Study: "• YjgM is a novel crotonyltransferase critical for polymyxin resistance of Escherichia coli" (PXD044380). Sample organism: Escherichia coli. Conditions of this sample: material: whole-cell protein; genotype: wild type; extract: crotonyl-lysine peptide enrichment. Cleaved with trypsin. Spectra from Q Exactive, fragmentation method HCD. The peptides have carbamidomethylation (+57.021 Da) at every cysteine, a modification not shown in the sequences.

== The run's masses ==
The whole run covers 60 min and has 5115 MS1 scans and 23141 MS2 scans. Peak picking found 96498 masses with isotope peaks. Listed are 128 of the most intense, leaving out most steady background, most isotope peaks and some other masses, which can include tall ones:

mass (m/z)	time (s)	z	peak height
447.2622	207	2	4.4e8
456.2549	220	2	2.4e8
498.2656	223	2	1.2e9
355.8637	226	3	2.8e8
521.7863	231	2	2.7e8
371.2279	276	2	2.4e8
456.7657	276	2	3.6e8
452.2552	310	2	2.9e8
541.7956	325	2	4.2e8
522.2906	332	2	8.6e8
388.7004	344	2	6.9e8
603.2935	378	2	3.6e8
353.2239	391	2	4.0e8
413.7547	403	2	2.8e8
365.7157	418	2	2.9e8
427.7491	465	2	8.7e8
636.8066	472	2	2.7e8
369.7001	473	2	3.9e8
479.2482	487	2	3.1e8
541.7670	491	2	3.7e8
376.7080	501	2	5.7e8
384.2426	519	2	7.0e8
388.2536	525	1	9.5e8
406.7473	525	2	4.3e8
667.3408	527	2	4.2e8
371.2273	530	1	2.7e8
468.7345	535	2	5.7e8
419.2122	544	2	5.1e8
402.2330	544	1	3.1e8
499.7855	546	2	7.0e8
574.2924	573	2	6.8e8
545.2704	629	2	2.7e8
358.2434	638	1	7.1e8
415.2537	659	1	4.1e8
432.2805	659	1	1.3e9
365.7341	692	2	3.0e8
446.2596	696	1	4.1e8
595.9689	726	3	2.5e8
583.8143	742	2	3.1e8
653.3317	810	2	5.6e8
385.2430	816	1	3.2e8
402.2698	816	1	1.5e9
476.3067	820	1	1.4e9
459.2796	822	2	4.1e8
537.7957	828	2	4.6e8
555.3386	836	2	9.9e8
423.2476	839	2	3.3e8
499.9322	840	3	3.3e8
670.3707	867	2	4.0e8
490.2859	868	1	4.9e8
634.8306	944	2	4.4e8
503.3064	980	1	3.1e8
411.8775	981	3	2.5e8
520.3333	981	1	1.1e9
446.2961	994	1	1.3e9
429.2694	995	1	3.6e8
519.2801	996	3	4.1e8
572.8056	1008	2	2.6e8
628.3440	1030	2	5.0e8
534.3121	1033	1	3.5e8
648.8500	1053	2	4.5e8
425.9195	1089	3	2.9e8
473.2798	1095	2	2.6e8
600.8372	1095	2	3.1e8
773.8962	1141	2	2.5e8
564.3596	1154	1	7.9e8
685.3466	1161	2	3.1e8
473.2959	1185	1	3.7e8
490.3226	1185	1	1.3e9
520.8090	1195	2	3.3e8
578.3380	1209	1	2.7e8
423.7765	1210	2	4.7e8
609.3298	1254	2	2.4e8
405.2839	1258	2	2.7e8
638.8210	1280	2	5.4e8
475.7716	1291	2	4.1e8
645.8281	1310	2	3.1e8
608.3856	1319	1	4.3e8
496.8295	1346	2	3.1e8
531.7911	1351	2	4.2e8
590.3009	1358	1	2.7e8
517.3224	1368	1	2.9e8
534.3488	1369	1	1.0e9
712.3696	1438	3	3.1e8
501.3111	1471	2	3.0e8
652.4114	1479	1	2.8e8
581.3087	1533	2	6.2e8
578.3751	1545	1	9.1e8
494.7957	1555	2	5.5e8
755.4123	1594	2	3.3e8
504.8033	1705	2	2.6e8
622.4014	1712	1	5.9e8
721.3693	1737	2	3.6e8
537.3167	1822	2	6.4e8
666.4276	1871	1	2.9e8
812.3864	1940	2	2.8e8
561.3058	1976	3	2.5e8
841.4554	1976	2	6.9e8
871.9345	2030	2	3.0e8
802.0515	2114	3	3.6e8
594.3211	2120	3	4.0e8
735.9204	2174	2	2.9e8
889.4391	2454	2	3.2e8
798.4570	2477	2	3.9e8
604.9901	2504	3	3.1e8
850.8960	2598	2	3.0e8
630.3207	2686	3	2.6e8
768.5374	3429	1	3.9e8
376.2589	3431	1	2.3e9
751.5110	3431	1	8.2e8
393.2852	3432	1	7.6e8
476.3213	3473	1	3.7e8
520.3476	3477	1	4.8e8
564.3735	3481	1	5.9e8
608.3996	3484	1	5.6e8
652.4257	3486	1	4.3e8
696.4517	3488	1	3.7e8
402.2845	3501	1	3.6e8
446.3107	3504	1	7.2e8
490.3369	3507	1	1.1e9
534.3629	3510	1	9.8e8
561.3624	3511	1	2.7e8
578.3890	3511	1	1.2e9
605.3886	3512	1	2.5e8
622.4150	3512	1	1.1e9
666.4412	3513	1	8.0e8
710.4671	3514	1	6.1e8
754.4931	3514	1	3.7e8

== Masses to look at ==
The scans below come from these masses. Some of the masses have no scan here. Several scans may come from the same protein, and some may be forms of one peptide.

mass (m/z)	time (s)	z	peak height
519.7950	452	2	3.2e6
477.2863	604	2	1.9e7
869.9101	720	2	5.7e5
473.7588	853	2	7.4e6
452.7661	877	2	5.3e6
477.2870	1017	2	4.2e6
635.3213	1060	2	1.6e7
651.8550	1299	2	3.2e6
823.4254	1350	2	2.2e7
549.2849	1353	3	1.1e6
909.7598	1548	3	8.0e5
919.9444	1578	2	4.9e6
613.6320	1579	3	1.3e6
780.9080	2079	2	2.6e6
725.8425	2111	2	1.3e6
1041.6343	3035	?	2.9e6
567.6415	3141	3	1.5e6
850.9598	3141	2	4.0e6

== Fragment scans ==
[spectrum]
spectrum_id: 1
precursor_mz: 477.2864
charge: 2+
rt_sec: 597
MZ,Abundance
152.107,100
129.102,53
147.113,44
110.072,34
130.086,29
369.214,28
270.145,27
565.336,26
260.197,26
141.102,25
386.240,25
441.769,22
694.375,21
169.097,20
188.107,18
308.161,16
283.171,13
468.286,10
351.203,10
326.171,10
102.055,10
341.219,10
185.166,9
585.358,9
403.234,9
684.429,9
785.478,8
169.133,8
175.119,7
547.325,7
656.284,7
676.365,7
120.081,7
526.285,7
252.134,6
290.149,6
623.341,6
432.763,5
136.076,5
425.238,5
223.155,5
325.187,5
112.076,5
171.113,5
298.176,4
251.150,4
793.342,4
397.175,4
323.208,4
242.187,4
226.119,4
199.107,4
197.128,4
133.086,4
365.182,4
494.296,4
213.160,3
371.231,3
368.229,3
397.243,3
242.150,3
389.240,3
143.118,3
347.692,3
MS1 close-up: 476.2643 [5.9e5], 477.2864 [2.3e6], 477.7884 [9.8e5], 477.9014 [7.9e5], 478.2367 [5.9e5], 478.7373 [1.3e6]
Hits:
- IPASK[+68.0262]ELK	30%
From: Complement C3 (C3, Q2UVX4, Bos taurus), a common contaminant, if the peptide is right
Assignments:
mz,ion
147.11,y1
260.20,y2
389.24,y3
585.36,y4
369.21,b4
565.34,b5
283.17,b5++
694.38,b6
347.69,b6++
129.10,y1-H2O
130.09,y1-NH3
242.19,y2-H2O
371.23,y3-H2O
351.20,b4-H2O
547.33,b5-H2O
676.37,b6-H2O
341.22,a4
468.29,prec-H2O++
526.29,internal-SK[+68.0262]EL
102.06,Imm-E

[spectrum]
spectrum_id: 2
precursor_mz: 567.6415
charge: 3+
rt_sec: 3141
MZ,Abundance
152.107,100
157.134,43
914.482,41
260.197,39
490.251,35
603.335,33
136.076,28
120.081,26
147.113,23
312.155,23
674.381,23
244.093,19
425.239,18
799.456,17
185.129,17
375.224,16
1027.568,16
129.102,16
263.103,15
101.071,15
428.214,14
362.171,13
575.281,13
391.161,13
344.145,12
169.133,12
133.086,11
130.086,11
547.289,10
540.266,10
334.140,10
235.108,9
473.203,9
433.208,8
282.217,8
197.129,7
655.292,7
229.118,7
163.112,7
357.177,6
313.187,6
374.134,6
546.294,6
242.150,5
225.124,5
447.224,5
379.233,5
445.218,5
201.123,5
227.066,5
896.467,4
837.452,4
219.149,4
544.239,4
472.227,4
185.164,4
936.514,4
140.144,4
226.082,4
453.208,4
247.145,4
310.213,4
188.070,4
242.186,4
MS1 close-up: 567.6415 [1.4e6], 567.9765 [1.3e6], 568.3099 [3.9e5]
Hits:
- ALQDFVIDK[+68.0262]IDDLK	99%
From: Ribosomal silencing factor RsfS (rsfS, P0AAT6)
Assignments:
mz,ion
147.11,y1
260.20,y2
375.22,y3
490.25,y4
603.34,y5
799.46,y6
914.48,y7
1027.57,y8
185.13,b2
313.19,b3
428.21,b4
575.28,b5
129.10,y1-H2O
130.09,y1-NH3
242.19,y2-H2O
896.47,y7-H2O
157.13,a2
547.29,a5
201.12,internal-ID-CO
219.15,internal-FV-CO
229.12,internal-ID
235.11,internal-DF-CO
242.15,internal-LQ
244.09,internal-QD
247.15,internal-FV
263.10,internal-DF
282.22,internal-K[+68.0262]I-CO
310.21,internal-K[+68.0262]I
312.16,internal-DK[+68.0262]
344.15,internal-IDD
357.18,internal-LQD
362.17,internal-DFV
391.16,internal-QDF
425.24,internal-IDK[+68.0262]
540.27,internal-DK[+68.0262]ID
101.07,Imm-Q
120.08,Imm-F

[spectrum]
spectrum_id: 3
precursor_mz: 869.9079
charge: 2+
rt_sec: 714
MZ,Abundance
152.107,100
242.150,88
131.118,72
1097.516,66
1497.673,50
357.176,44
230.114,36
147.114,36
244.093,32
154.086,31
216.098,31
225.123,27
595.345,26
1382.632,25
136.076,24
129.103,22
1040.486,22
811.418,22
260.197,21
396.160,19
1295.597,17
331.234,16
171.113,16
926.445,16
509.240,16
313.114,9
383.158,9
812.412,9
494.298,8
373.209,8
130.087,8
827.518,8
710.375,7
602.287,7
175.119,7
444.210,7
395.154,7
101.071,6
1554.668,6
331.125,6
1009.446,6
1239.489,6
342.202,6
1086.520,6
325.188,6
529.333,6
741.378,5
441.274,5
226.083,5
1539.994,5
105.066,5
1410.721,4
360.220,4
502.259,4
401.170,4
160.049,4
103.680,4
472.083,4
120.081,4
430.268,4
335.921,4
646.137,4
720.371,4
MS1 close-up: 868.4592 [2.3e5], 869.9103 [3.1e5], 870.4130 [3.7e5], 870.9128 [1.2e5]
Hits: unknown

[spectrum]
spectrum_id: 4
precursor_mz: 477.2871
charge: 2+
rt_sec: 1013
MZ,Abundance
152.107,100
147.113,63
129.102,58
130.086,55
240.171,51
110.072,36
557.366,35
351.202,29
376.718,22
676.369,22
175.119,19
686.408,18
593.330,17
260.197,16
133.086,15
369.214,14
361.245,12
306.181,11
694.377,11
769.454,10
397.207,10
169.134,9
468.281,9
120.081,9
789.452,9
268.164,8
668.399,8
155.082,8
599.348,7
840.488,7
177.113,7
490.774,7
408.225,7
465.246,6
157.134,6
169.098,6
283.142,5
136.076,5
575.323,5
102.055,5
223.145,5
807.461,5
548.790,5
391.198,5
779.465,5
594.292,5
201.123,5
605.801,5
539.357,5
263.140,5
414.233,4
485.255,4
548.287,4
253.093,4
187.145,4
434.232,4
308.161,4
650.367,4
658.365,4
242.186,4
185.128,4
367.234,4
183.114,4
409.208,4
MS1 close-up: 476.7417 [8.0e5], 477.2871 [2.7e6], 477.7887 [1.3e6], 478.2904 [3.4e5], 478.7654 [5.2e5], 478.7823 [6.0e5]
Hits:
- IPASK[+68.0262]ELK	45%
From: Complement C3 (C3, Q2UVX4, Bos taurus), a common contaminant, if the peptide is right
Assignments:
mz,ion
147.11,y1
260.20,y2
840.49,y7
369.21,b4
694.38,b6
807.46,b7
129.10,y1-H2O
130.09,y1-NH3
242.19,y2-H2O
351.20,b4-H2O
676.37,b6-H2O
789.45,b7-H2O
779.47,a7
468.28,prec-H2O++
102.06,Imm-E

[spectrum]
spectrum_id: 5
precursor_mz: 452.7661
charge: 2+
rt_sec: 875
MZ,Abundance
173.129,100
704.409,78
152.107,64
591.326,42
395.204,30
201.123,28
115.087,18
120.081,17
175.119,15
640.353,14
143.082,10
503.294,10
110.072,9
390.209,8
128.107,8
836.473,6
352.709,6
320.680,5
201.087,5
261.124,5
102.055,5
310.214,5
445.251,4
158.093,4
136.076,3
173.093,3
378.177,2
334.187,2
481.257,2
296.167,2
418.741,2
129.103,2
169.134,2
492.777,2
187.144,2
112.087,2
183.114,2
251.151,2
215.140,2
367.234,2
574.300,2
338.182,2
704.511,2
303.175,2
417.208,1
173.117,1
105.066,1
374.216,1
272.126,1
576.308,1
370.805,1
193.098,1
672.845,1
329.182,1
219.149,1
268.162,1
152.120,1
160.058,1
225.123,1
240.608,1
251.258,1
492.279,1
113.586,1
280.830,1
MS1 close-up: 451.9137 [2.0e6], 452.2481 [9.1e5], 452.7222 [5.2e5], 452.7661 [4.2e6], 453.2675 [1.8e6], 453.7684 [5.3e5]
Hits:
- SILK[+68.0262]GYR	99%
From: Uncharacterized protein YggE (yggE, P0ADS7)
Assignments:
mz,ion
175.12,y1
338.18,y2
395.20,y3
591.33,y4
296.17,y4++
704.41,y5
352.71,y5++
201.12,b2
158.09,y1-NH3
378.18,y3-NH3
574.30,y4-NH3
183.11,b2-H2O
173.13,a2
310.21,internal-LK[+68.0262]
367.23,internal-LK[+68.0262]G
112.09,Imm-R-NH3
136.08,Imm-Y

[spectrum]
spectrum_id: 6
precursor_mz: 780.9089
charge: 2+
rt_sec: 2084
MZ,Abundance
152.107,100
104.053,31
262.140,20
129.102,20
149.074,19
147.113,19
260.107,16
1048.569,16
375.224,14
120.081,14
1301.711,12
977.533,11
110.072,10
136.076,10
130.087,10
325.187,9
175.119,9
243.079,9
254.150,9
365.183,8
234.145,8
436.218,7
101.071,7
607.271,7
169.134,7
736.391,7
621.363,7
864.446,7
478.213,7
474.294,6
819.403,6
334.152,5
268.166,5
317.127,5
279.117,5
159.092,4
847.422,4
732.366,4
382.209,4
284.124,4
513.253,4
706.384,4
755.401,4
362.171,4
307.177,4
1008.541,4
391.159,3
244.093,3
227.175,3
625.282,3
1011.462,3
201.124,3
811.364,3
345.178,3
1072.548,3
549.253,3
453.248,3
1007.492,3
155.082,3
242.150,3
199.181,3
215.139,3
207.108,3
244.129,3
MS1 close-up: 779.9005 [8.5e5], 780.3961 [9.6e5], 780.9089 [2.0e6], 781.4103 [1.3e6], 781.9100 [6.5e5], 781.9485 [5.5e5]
Hits:
- MQGK[+68.0262]ALQDFVIDK	99%
From: Ribosomal silencing factor RsfS (rsfS, P0AAT6)
Assignments:
mz,ion
147.11,y1
262.14,y2
375.22,y3
474.29,y4
621.36,y5
736.39,y6
864.45,y7
977.53,y8
1048.57,y9
1301.71,y11
260.11,b2
317.13,b3
513.25,b4
129.10,y1-H2O
130.09,y1-NH3
244.13,y2-H2O
847.42,y7-NH3
706.38,y12-H2O++
243.08,b2-NH3
325.19,internal-GK[+68.0262]A
362.17,internal-DFV
382.21,internal-QGK[+68.0262]
391.16,internal-QDF
453.25,internal-QGK[+68.0262]A
101.07,Imm-Q
104.05,Imm-M
120.08,Imm-F

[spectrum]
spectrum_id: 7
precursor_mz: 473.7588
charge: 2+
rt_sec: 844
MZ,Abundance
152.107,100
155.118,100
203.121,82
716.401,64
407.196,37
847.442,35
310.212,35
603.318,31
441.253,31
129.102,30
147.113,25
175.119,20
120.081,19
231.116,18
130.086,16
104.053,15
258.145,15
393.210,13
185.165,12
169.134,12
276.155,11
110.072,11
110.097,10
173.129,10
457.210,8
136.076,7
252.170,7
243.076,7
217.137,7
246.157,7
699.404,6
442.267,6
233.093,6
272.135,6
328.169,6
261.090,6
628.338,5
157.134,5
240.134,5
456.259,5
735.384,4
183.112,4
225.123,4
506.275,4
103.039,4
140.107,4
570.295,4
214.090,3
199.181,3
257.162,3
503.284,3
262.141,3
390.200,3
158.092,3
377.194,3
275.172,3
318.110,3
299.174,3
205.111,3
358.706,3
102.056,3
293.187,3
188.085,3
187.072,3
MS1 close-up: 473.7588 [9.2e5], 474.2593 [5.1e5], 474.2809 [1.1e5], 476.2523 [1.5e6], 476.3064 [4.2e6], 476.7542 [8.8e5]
Hits:
- VMLK[+68.0262]MEK	99%
From: Uncharacterized protein YecF (yecF, P0AD07)
Assignments:
mz,ion
147.11,y1
276.16,y2
407.20,y3
603.32,y4
716.40,y5
358.71,y5++
847.44,y6
231.12,b2
129.10,y1-H2O
130.09,y1-NH3
258.15,y2-H2O
203.12,a2
441.25,internal-MLK[+68.0262]
457.21,internal-K[+68.0262]ME
570.30,internal-LK[+68.0262]ME
102.06,Imm-E
104.05,Imm-M

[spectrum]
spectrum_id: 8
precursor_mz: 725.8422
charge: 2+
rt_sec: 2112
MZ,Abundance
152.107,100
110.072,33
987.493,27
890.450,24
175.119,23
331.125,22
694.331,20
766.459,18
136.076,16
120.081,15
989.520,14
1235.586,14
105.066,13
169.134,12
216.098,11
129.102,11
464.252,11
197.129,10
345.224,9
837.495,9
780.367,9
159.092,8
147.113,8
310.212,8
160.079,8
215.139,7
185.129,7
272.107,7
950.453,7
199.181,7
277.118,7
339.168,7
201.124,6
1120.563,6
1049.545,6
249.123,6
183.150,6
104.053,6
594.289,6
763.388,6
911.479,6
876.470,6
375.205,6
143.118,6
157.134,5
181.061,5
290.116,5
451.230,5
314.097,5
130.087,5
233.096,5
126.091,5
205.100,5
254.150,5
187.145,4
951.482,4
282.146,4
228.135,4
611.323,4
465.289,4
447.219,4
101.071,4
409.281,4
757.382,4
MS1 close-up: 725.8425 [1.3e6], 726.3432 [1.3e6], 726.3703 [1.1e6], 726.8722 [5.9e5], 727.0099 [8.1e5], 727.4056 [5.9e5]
Hits:
- SQDMVK[+68.0262]GWFER	99%
From: 1-(5-phosphoribosyl)-5-[(5-phosphoribosylamino)methylideneamino] imidazole-4-carboxamide isomerase (hisA, P10371)
Assignments:
mz,ion
175.12,y1
451.23,y3
694.33,y5
890.45,y6
989.52,y7
1120.56,y8
1235.59,y9
216.10,b2
331.13,b3
314.10,b3-NH3
101.07,Imm-Q
104.05,Imm-M
120.08,Imm-F
159.09,Imm-W

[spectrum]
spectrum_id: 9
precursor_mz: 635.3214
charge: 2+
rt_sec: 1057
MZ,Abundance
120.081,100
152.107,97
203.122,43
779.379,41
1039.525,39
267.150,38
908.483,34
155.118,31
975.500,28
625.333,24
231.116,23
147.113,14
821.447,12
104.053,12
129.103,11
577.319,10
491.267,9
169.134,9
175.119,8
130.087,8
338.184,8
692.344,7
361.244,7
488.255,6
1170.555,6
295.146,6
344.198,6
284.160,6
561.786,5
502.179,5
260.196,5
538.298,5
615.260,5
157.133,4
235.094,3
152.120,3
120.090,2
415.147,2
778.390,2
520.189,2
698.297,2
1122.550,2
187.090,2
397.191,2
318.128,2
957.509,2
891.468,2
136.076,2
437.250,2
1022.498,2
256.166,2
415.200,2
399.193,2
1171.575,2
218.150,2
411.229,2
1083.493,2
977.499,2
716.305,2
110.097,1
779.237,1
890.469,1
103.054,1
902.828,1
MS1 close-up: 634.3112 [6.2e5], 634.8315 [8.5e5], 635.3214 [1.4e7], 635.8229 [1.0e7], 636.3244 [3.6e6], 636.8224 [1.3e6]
Hits:
- VMMSK[+68.0262]STVYR	99%
From: HTH-type transcriptional regulator KdgR (kdgR, P76268)
Assignments:
mz,ion
175.12,y1
338.18,y2
437.25,y3
538.30,y4
625.33,y5
821.45,y6
411.23,y6++
908.48,y7
1039.53,y8
1170.56,y9
231.12,b2
890.47,y7-H2O
891.47,y7-NH3
1022.50,y8-NH3
203.12,a2
397.19,internal-MSK[+68.0262]-H2O
415.20,internal-MSK[+68.0262]
104.05,Imm-M
136.08,Imm-Y

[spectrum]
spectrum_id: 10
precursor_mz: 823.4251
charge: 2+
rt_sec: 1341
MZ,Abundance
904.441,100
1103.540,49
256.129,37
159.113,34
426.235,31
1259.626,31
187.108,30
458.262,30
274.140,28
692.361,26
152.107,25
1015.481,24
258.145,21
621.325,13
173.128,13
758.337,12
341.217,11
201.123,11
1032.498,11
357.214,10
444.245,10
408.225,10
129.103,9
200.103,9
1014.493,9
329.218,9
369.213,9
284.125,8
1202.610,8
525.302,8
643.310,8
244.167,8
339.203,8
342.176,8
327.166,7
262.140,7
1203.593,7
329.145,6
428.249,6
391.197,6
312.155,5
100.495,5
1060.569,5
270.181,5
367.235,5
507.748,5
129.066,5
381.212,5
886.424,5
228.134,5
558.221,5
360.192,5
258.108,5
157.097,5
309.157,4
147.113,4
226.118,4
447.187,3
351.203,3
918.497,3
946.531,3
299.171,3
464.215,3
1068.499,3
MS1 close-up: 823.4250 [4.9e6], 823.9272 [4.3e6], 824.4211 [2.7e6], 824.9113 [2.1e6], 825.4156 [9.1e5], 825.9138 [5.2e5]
Hits:
- SVSLGVAQPDAYK[+68.0262]DK	99%
From: Uncharacterized protein YggE (yggE, P0ADS7)
Assignments:
mz,ion
147.11,y1
262.14,y2
458.26,y3
621.33,y4
692.36,y5
904.44,y7
1032.50,y8
1103.54,y9
1202.61,y10
1259.63,y11
187.11,b2
274.14,b3
444.25,b5
129.10,y1-H2O
886.42,y7-H2O
1014.49,y8-H2O
1015.48,y8-NH3
507.75,y8-H2O++
256.13,b3-H2O
369.21,b4-H2O
426.24,b5-H2O
525.30,b6-H2O
159.11,a2
157.10,internal-GV
173.13,internal-SL-CO
200.10,internal-AQ
201.12,internal-SL
226.12,internal-QP
228.13,internal-GVA
258.15,internal-SLG
270.18,internal-LGV
284.13,internal-PDA
299.17,internal-VAQ
312.16,internal-K[+68.0262]D
341.22,internal-LGVA
357.21,internal-VSLG
360.19,internal-YK[+68.0262]
447.19,internal-PDAY
643.31,internal-PDAYK[+68.0262]
758.34,internal-PDAYK[+68.0262]D

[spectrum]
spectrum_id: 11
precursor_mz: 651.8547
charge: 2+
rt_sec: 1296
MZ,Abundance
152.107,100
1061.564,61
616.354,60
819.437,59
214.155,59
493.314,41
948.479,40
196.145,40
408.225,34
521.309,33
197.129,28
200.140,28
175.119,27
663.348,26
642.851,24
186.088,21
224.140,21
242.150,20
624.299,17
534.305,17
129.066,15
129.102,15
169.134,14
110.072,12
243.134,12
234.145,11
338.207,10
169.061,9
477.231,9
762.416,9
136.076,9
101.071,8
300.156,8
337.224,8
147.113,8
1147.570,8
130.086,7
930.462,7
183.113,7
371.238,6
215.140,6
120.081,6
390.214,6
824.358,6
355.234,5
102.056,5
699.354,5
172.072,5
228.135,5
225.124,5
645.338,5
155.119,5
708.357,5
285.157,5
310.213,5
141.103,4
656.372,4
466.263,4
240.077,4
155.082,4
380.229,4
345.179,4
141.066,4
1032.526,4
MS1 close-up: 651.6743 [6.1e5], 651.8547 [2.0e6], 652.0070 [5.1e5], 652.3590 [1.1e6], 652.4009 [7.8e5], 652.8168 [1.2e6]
Hits:
- QILEGVEYK[+68.0262]R	99%
From: HTH-type transcriptional regulator KdgR (kdgR, P76268)
Assignments:
mz,ion
175.12,y1
371.24,y2
534.31,y3
663.35,y4
762.42,y5
819.44,y6
948.48,y7
1061.56,y8
242.15,b2
355.23,b3
645.34,y4-H2O
930.46,y7-H2O
224.14,b2-H2O
225.12,b2-NH3
337.22,b3-H2O
338.21,b3-NH3
466.26,b4-H2O
101.07,a1
214.16,a2
642.85,prec-H2O++
215.14,internal-LE-CO
243.13,internal-LE
300.16,internal-LEG
102.06,Imm-E
136.08,Imm-Y

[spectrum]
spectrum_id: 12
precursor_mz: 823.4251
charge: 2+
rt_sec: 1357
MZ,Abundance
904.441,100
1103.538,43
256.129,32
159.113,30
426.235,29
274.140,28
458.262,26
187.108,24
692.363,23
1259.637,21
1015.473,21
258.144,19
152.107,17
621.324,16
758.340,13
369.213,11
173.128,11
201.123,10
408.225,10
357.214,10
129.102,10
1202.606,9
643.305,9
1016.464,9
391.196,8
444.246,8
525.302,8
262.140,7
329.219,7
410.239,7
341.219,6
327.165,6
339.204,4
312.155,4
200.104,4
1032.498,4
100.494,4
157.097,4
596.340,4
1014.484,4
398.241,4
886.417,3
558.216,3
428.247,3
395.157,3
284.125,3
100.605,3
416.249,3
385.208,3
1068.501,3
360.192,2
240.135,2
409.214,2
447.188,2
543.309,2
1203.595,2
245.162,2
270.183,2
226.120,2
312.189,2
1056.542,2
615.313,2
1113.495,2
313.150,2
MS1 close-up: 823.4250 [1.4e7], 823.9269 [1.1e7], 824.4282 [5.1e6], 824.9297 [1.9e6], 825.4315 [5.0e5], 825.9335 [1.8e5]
Same precursor as scan 10 and at about the same time. Shared peaks include scan 10's y3, y4, y5, y7, y8, y9, y10 and y11.
Hits:
- SVSLGVAQPDAYK[+68.0262]DK	99%
From: Uncharacterized protein YggE (yggE, P0ADS7)
Assignments:
mz,ion
262.14,y2
458.26,y3
621.32,y4
692.36,y5
904.44,y7
1032.50,y8
1103.54,y9
1202.61,y10
1259.64,y11
187.11,b2
274.14,b3
444.25,b5
543.31,b6
129.10,y1-H2O
1014.48,y8-H2O
1015.47,y8-NH3
256.13,b3-H2O
369.21,b4-H2O
426.24,b5-H2O
525.30,b6-H2O
596.34,b7-H2O
159.11,a2
416.25,a5
157.10,internal-GV
173.13,internal-SL-CO
200.10,internal-AQ
201.12,internal-SL
226.12,internal-QP
240.14,internal-SLG-H2O
258.14,internal-SLG
270.18,internal-LGV
284.13,internal-PDA
312.16,internal-K[+68.0262]D
341.22,internal-LGVA
357.21,internal-VSLG
360.19,internal-YK[+68.0262]
447.19,internal-PDAY
643.31,internal-PDAYK[+68.0262]
758.34,internal-PDAYK[+68.0262]D

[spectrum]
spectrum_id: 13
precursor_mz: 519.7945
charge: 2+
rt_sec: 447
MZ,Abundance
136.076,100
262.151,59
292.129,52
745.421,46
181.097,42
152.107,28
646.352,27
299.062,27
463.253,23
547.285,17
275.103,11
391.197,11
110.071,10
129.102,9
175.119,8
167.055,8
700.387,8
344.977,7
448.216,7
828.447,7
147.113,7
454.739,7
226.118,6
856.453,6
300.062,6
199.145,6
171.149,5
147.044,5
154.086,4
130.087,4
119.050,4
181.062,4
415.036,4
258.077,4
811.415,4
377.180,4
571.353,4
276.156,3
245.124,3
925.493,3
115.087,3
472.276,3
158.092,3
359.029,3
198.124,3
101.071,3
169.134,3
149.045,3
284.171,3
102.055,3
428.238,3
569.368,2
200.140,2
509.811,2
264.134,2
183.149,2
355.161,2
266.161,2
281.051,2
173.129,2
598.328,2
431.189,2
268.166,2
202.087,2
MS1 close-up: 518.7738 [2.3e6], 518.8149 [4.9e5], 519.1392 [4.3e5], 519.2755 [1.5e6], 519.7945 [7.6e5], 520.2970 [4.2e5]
Hits:
- IPQEVK[+68.0262]EK	99%
From: Sugar phosphatase YidA (yidA, P0A8Y5)
Assignments:
mz,ion
147.11,y1
276.16,y2
472.28,y3
700.39,y5
828.45,y6
925.49,y7
463.25,y7++
129.10,y1-H2O
130.09,y1-NH3
811.42,y6-NH3
454.74,y7-NH3++
745.42,b6-H2O
183.15,a2
101.07,Imm-Q
102.06,Imm-E

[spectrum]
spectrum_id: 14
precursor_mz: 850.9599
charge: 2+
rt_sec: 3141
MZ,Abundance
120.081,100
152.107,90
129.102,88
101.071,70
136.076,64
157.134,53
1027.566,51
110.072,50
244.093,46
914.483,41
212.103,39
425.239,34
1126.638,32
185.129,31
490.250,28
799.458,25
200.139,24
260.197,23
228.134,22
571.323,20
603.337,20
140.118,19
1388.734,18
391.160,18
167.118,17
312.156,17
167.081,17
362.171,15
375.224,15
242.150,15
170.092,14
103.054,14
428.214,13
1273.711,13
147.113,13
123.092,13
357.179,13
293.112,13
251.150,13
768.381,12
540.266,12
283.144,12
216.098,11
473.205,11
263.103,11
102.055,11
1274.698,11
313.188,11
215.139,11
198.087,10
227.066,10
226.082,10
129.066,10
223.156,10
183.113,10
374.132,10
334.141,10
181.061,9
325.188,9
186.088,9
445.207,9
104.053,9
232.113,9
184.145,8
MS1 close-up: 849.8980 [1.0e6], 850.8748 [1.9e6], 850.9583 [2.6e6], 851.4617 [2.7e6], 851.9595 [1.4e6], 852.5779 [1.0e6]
The same neutral mass as scan 2, in a different charge state and at about the same time. The peaks in common include scan 2's y1, y2, y3, y4, y5, y6, y7 and y8.
Hits:
- ALQDFVIDK[+68.0262]IDDLK	99%
From: Ribosomal silencing factor RsfS (rsfS, P0AAT6)
Assignments:
mz,ion
147.11,y1
260.20,y2
375.22,y3
490.25,y4
603.34,y5
799.46,y6
914.48,y7
1027.57,y8
1126.64,y9
1273.71,y10
1388.73,y11
185.13,b2
313.19,b3
428.21,b4
129.10,y1-H2O
167.12,b2-H2O
157.13,a2
357.18,internal-LQD
362.17,internal-DFV
391.16,internal-QDF
425.24,internal-IDK[+68.0262]
540.27,internal-DK[+68.0262]ID
101.07,Imm-Q
120.08,Imm-F

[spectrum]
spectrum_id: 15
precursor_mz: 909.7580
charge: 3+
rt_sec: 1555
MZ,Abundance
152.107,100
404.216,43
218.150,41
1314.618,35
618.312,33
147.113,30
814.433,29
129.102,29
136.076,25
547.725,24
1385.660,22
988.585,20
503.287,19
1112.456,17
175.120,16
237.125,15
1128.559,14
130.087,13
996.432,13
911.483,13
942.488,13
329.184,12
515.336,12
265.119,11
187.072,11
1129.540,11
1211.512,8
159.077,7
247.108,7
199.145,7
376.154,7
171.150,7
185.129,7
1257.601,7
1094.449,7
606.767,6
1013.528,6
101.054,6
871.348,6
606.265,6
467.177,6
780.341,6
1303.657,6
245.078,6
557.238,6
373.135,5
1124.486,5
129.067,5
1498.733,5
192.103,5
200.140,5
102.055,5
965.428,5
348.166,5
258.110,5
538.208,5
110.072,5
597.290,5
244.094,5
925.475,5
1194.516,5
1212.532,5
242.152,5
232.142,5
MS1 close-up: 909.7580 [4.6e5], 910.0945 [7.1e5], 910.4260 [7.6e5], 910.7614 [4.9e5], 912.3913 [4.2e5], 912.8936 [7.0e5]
Hits:
- YTEADQYGTTVIAGEDAQK[+68.0262]DVGEAK	99%
From: Putative HNH nuclease YajD (yajD, P0AAQ4)
Assignments:
mz,ion
147.11,y1
218.15,y2
404.22,y4
503.29,y5
618.31,y6
814.43,y7
942.49,y8
1013.53,y9
1128.56,y10
1257.60,y11
1314.62,y12
1385.66,y13
1498.73,y14
265.12,b2
871.35,b7
129.10,y1-H2O
130.09,y1-NH3
200.14,y2-H2O
329.18,y3-H2O
247.11,b2-H2O
376.15,b3-H2O
1112.46,b10-H2O
237.13,a2
129.07,internal-AG
159.08,internal-GT
185.13,internal-IA
187.07,internal-AD
242.15,internal-IAG
244.09,internal-DQ
245.08,internal-ED
258.11,internal-AGE
373.14,internal-AGED
102.06,Imm-E
136.08,Imm-Y

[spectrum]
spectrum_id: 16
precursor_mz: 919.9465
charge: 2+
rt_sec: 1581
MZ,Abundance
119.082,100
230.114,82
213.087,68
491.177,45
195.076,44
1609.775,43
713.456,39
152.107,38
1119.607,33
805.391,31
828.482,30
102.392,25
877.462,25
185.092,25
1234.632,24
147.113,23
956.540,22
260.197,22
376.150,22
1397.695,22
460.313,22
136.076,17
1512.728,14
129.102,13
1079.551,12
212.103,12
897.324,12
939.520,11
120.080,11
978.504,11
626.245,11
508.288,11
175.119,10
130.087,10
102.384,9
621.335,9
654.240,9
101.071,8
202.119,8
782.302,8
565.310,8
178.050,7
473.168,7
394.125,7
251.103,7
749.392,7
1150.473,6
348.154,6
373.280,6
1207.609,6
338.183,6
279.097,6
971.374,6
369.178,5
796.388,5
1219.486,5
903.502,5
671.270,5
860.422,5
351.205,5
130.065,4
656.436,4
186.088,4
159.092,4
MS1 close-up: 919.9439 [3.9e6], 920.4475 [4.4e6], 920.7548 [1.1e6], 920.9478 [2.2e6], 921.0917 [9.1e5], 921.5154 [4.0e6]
Hits:
- TQPDYDYQDGK[+68.0262]SILK	99%
From: Uncharacterized protein YggE (yggE, P0ADS7)
Assignments:
mz,ion
147.11,y1
260.20,y2
373.28,y3
460.31,y4
656.44,y5
713.46,y6
828.48,y7
956.54,y8
1119.61,y9
1234.63,y10
1397.70,y11
1512.73,y12
1609.78,y13
805.39,y13++
230.11,b2
129.10,y1-H2O
130.09,y1-NH3
939.52,y8-NH3
796.39,y13-H2O++
860.42,y14-H2O++
212.10,b2-H2O
213.09,b2-NH3
202.12,a2
251.10,internal-DY-CO
279.10,internal-DY
369.18,internal-DGK[+68.0262]
376.15,internal-PDY
394.13,internal-DYD
491.18,internal-PDYD
654.24,internal-PDYDY
782.30,internal-PDYDYQ
101.07,Imm-Q
136.08,Imm-Y

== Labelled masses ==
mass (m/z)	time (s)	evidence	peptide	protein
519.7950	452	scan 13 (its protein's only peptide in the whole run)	IPQEVK[+68.0262]EK	yidA (rests on one peptide)
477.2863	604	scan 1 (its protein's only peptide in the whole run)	IPASK[+68.0262]ELK (only a guess)	C3 of Bos taurus, a contaminant, if the peptide is right (rests on one peptide)
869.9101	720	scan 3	no label	-
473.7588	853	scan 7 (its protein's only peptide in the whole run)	VMLK[+68.0262]MEK	yecF (rests on one peptide)
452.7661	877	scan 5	SILK[+68.0262]GYR	yggE
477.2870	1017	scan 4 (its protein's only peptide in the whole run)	IPASK[+68.0262]ELK (only a guess)	C3 of Bos taurus, a contaminant, if the peptide is right (rests on one peptide)
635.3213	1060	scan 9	VMMSK[+68.0262]STVYR	kdgR
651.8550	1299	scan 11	QILEGVEYK[+68.0262]R	kdgR
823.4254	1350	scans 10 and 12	SVSLGVAQPDAYK[+68.0262]DK	yggE
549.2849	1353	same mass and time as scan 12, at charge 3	SVSLGVAQPDAYK[+68.0262]DK	yggE
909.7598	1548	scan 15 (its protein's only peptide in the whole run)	YTEADQYGTTVIAGEDAQK[+68.0262]DVGEAK	yajD (rests on one peptide)
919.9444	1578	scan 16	TQPDYDYQDGK[+68.0262]SILK	yggE
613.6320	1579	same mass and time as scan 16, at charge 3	TQPDYDYQDGK[+68.0262]SILK	yggE
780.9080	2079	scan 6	MQGK[+68.0262]ALQDFVIDK	rsfS
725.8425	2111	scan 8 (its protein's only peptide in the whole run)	SQDMVK[+68.0262]GWFER	hisA (rests on one peptide)
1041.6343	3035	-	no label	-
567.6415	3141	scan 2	ALQDFVIDK[+68.0262]IDDLK	rsfS
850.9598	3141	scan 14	ALQDFVIDK[+68.0262]IDDLK	rsfS

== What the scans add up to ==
- Scans 2, 6 and 14: 2 peptides of Ribosomal silencing factor RsfS (rsfS, P0AAT6). These scans cover residues 1-18 of its 105 residues.
- Scans 5, 10, 12 and 16: 3 peptides of Uncharacterized protein YggE (yggE, P0ADS7). These scans cover residues 93-110 and 142-156 of its 246 residues.
- Scans 9 and 11: 2 peptides of HTH-type transcriptional regulator KdgR (kdgR, P76268). These scans cover residues 41-50 and 162-171 of its 263 residues.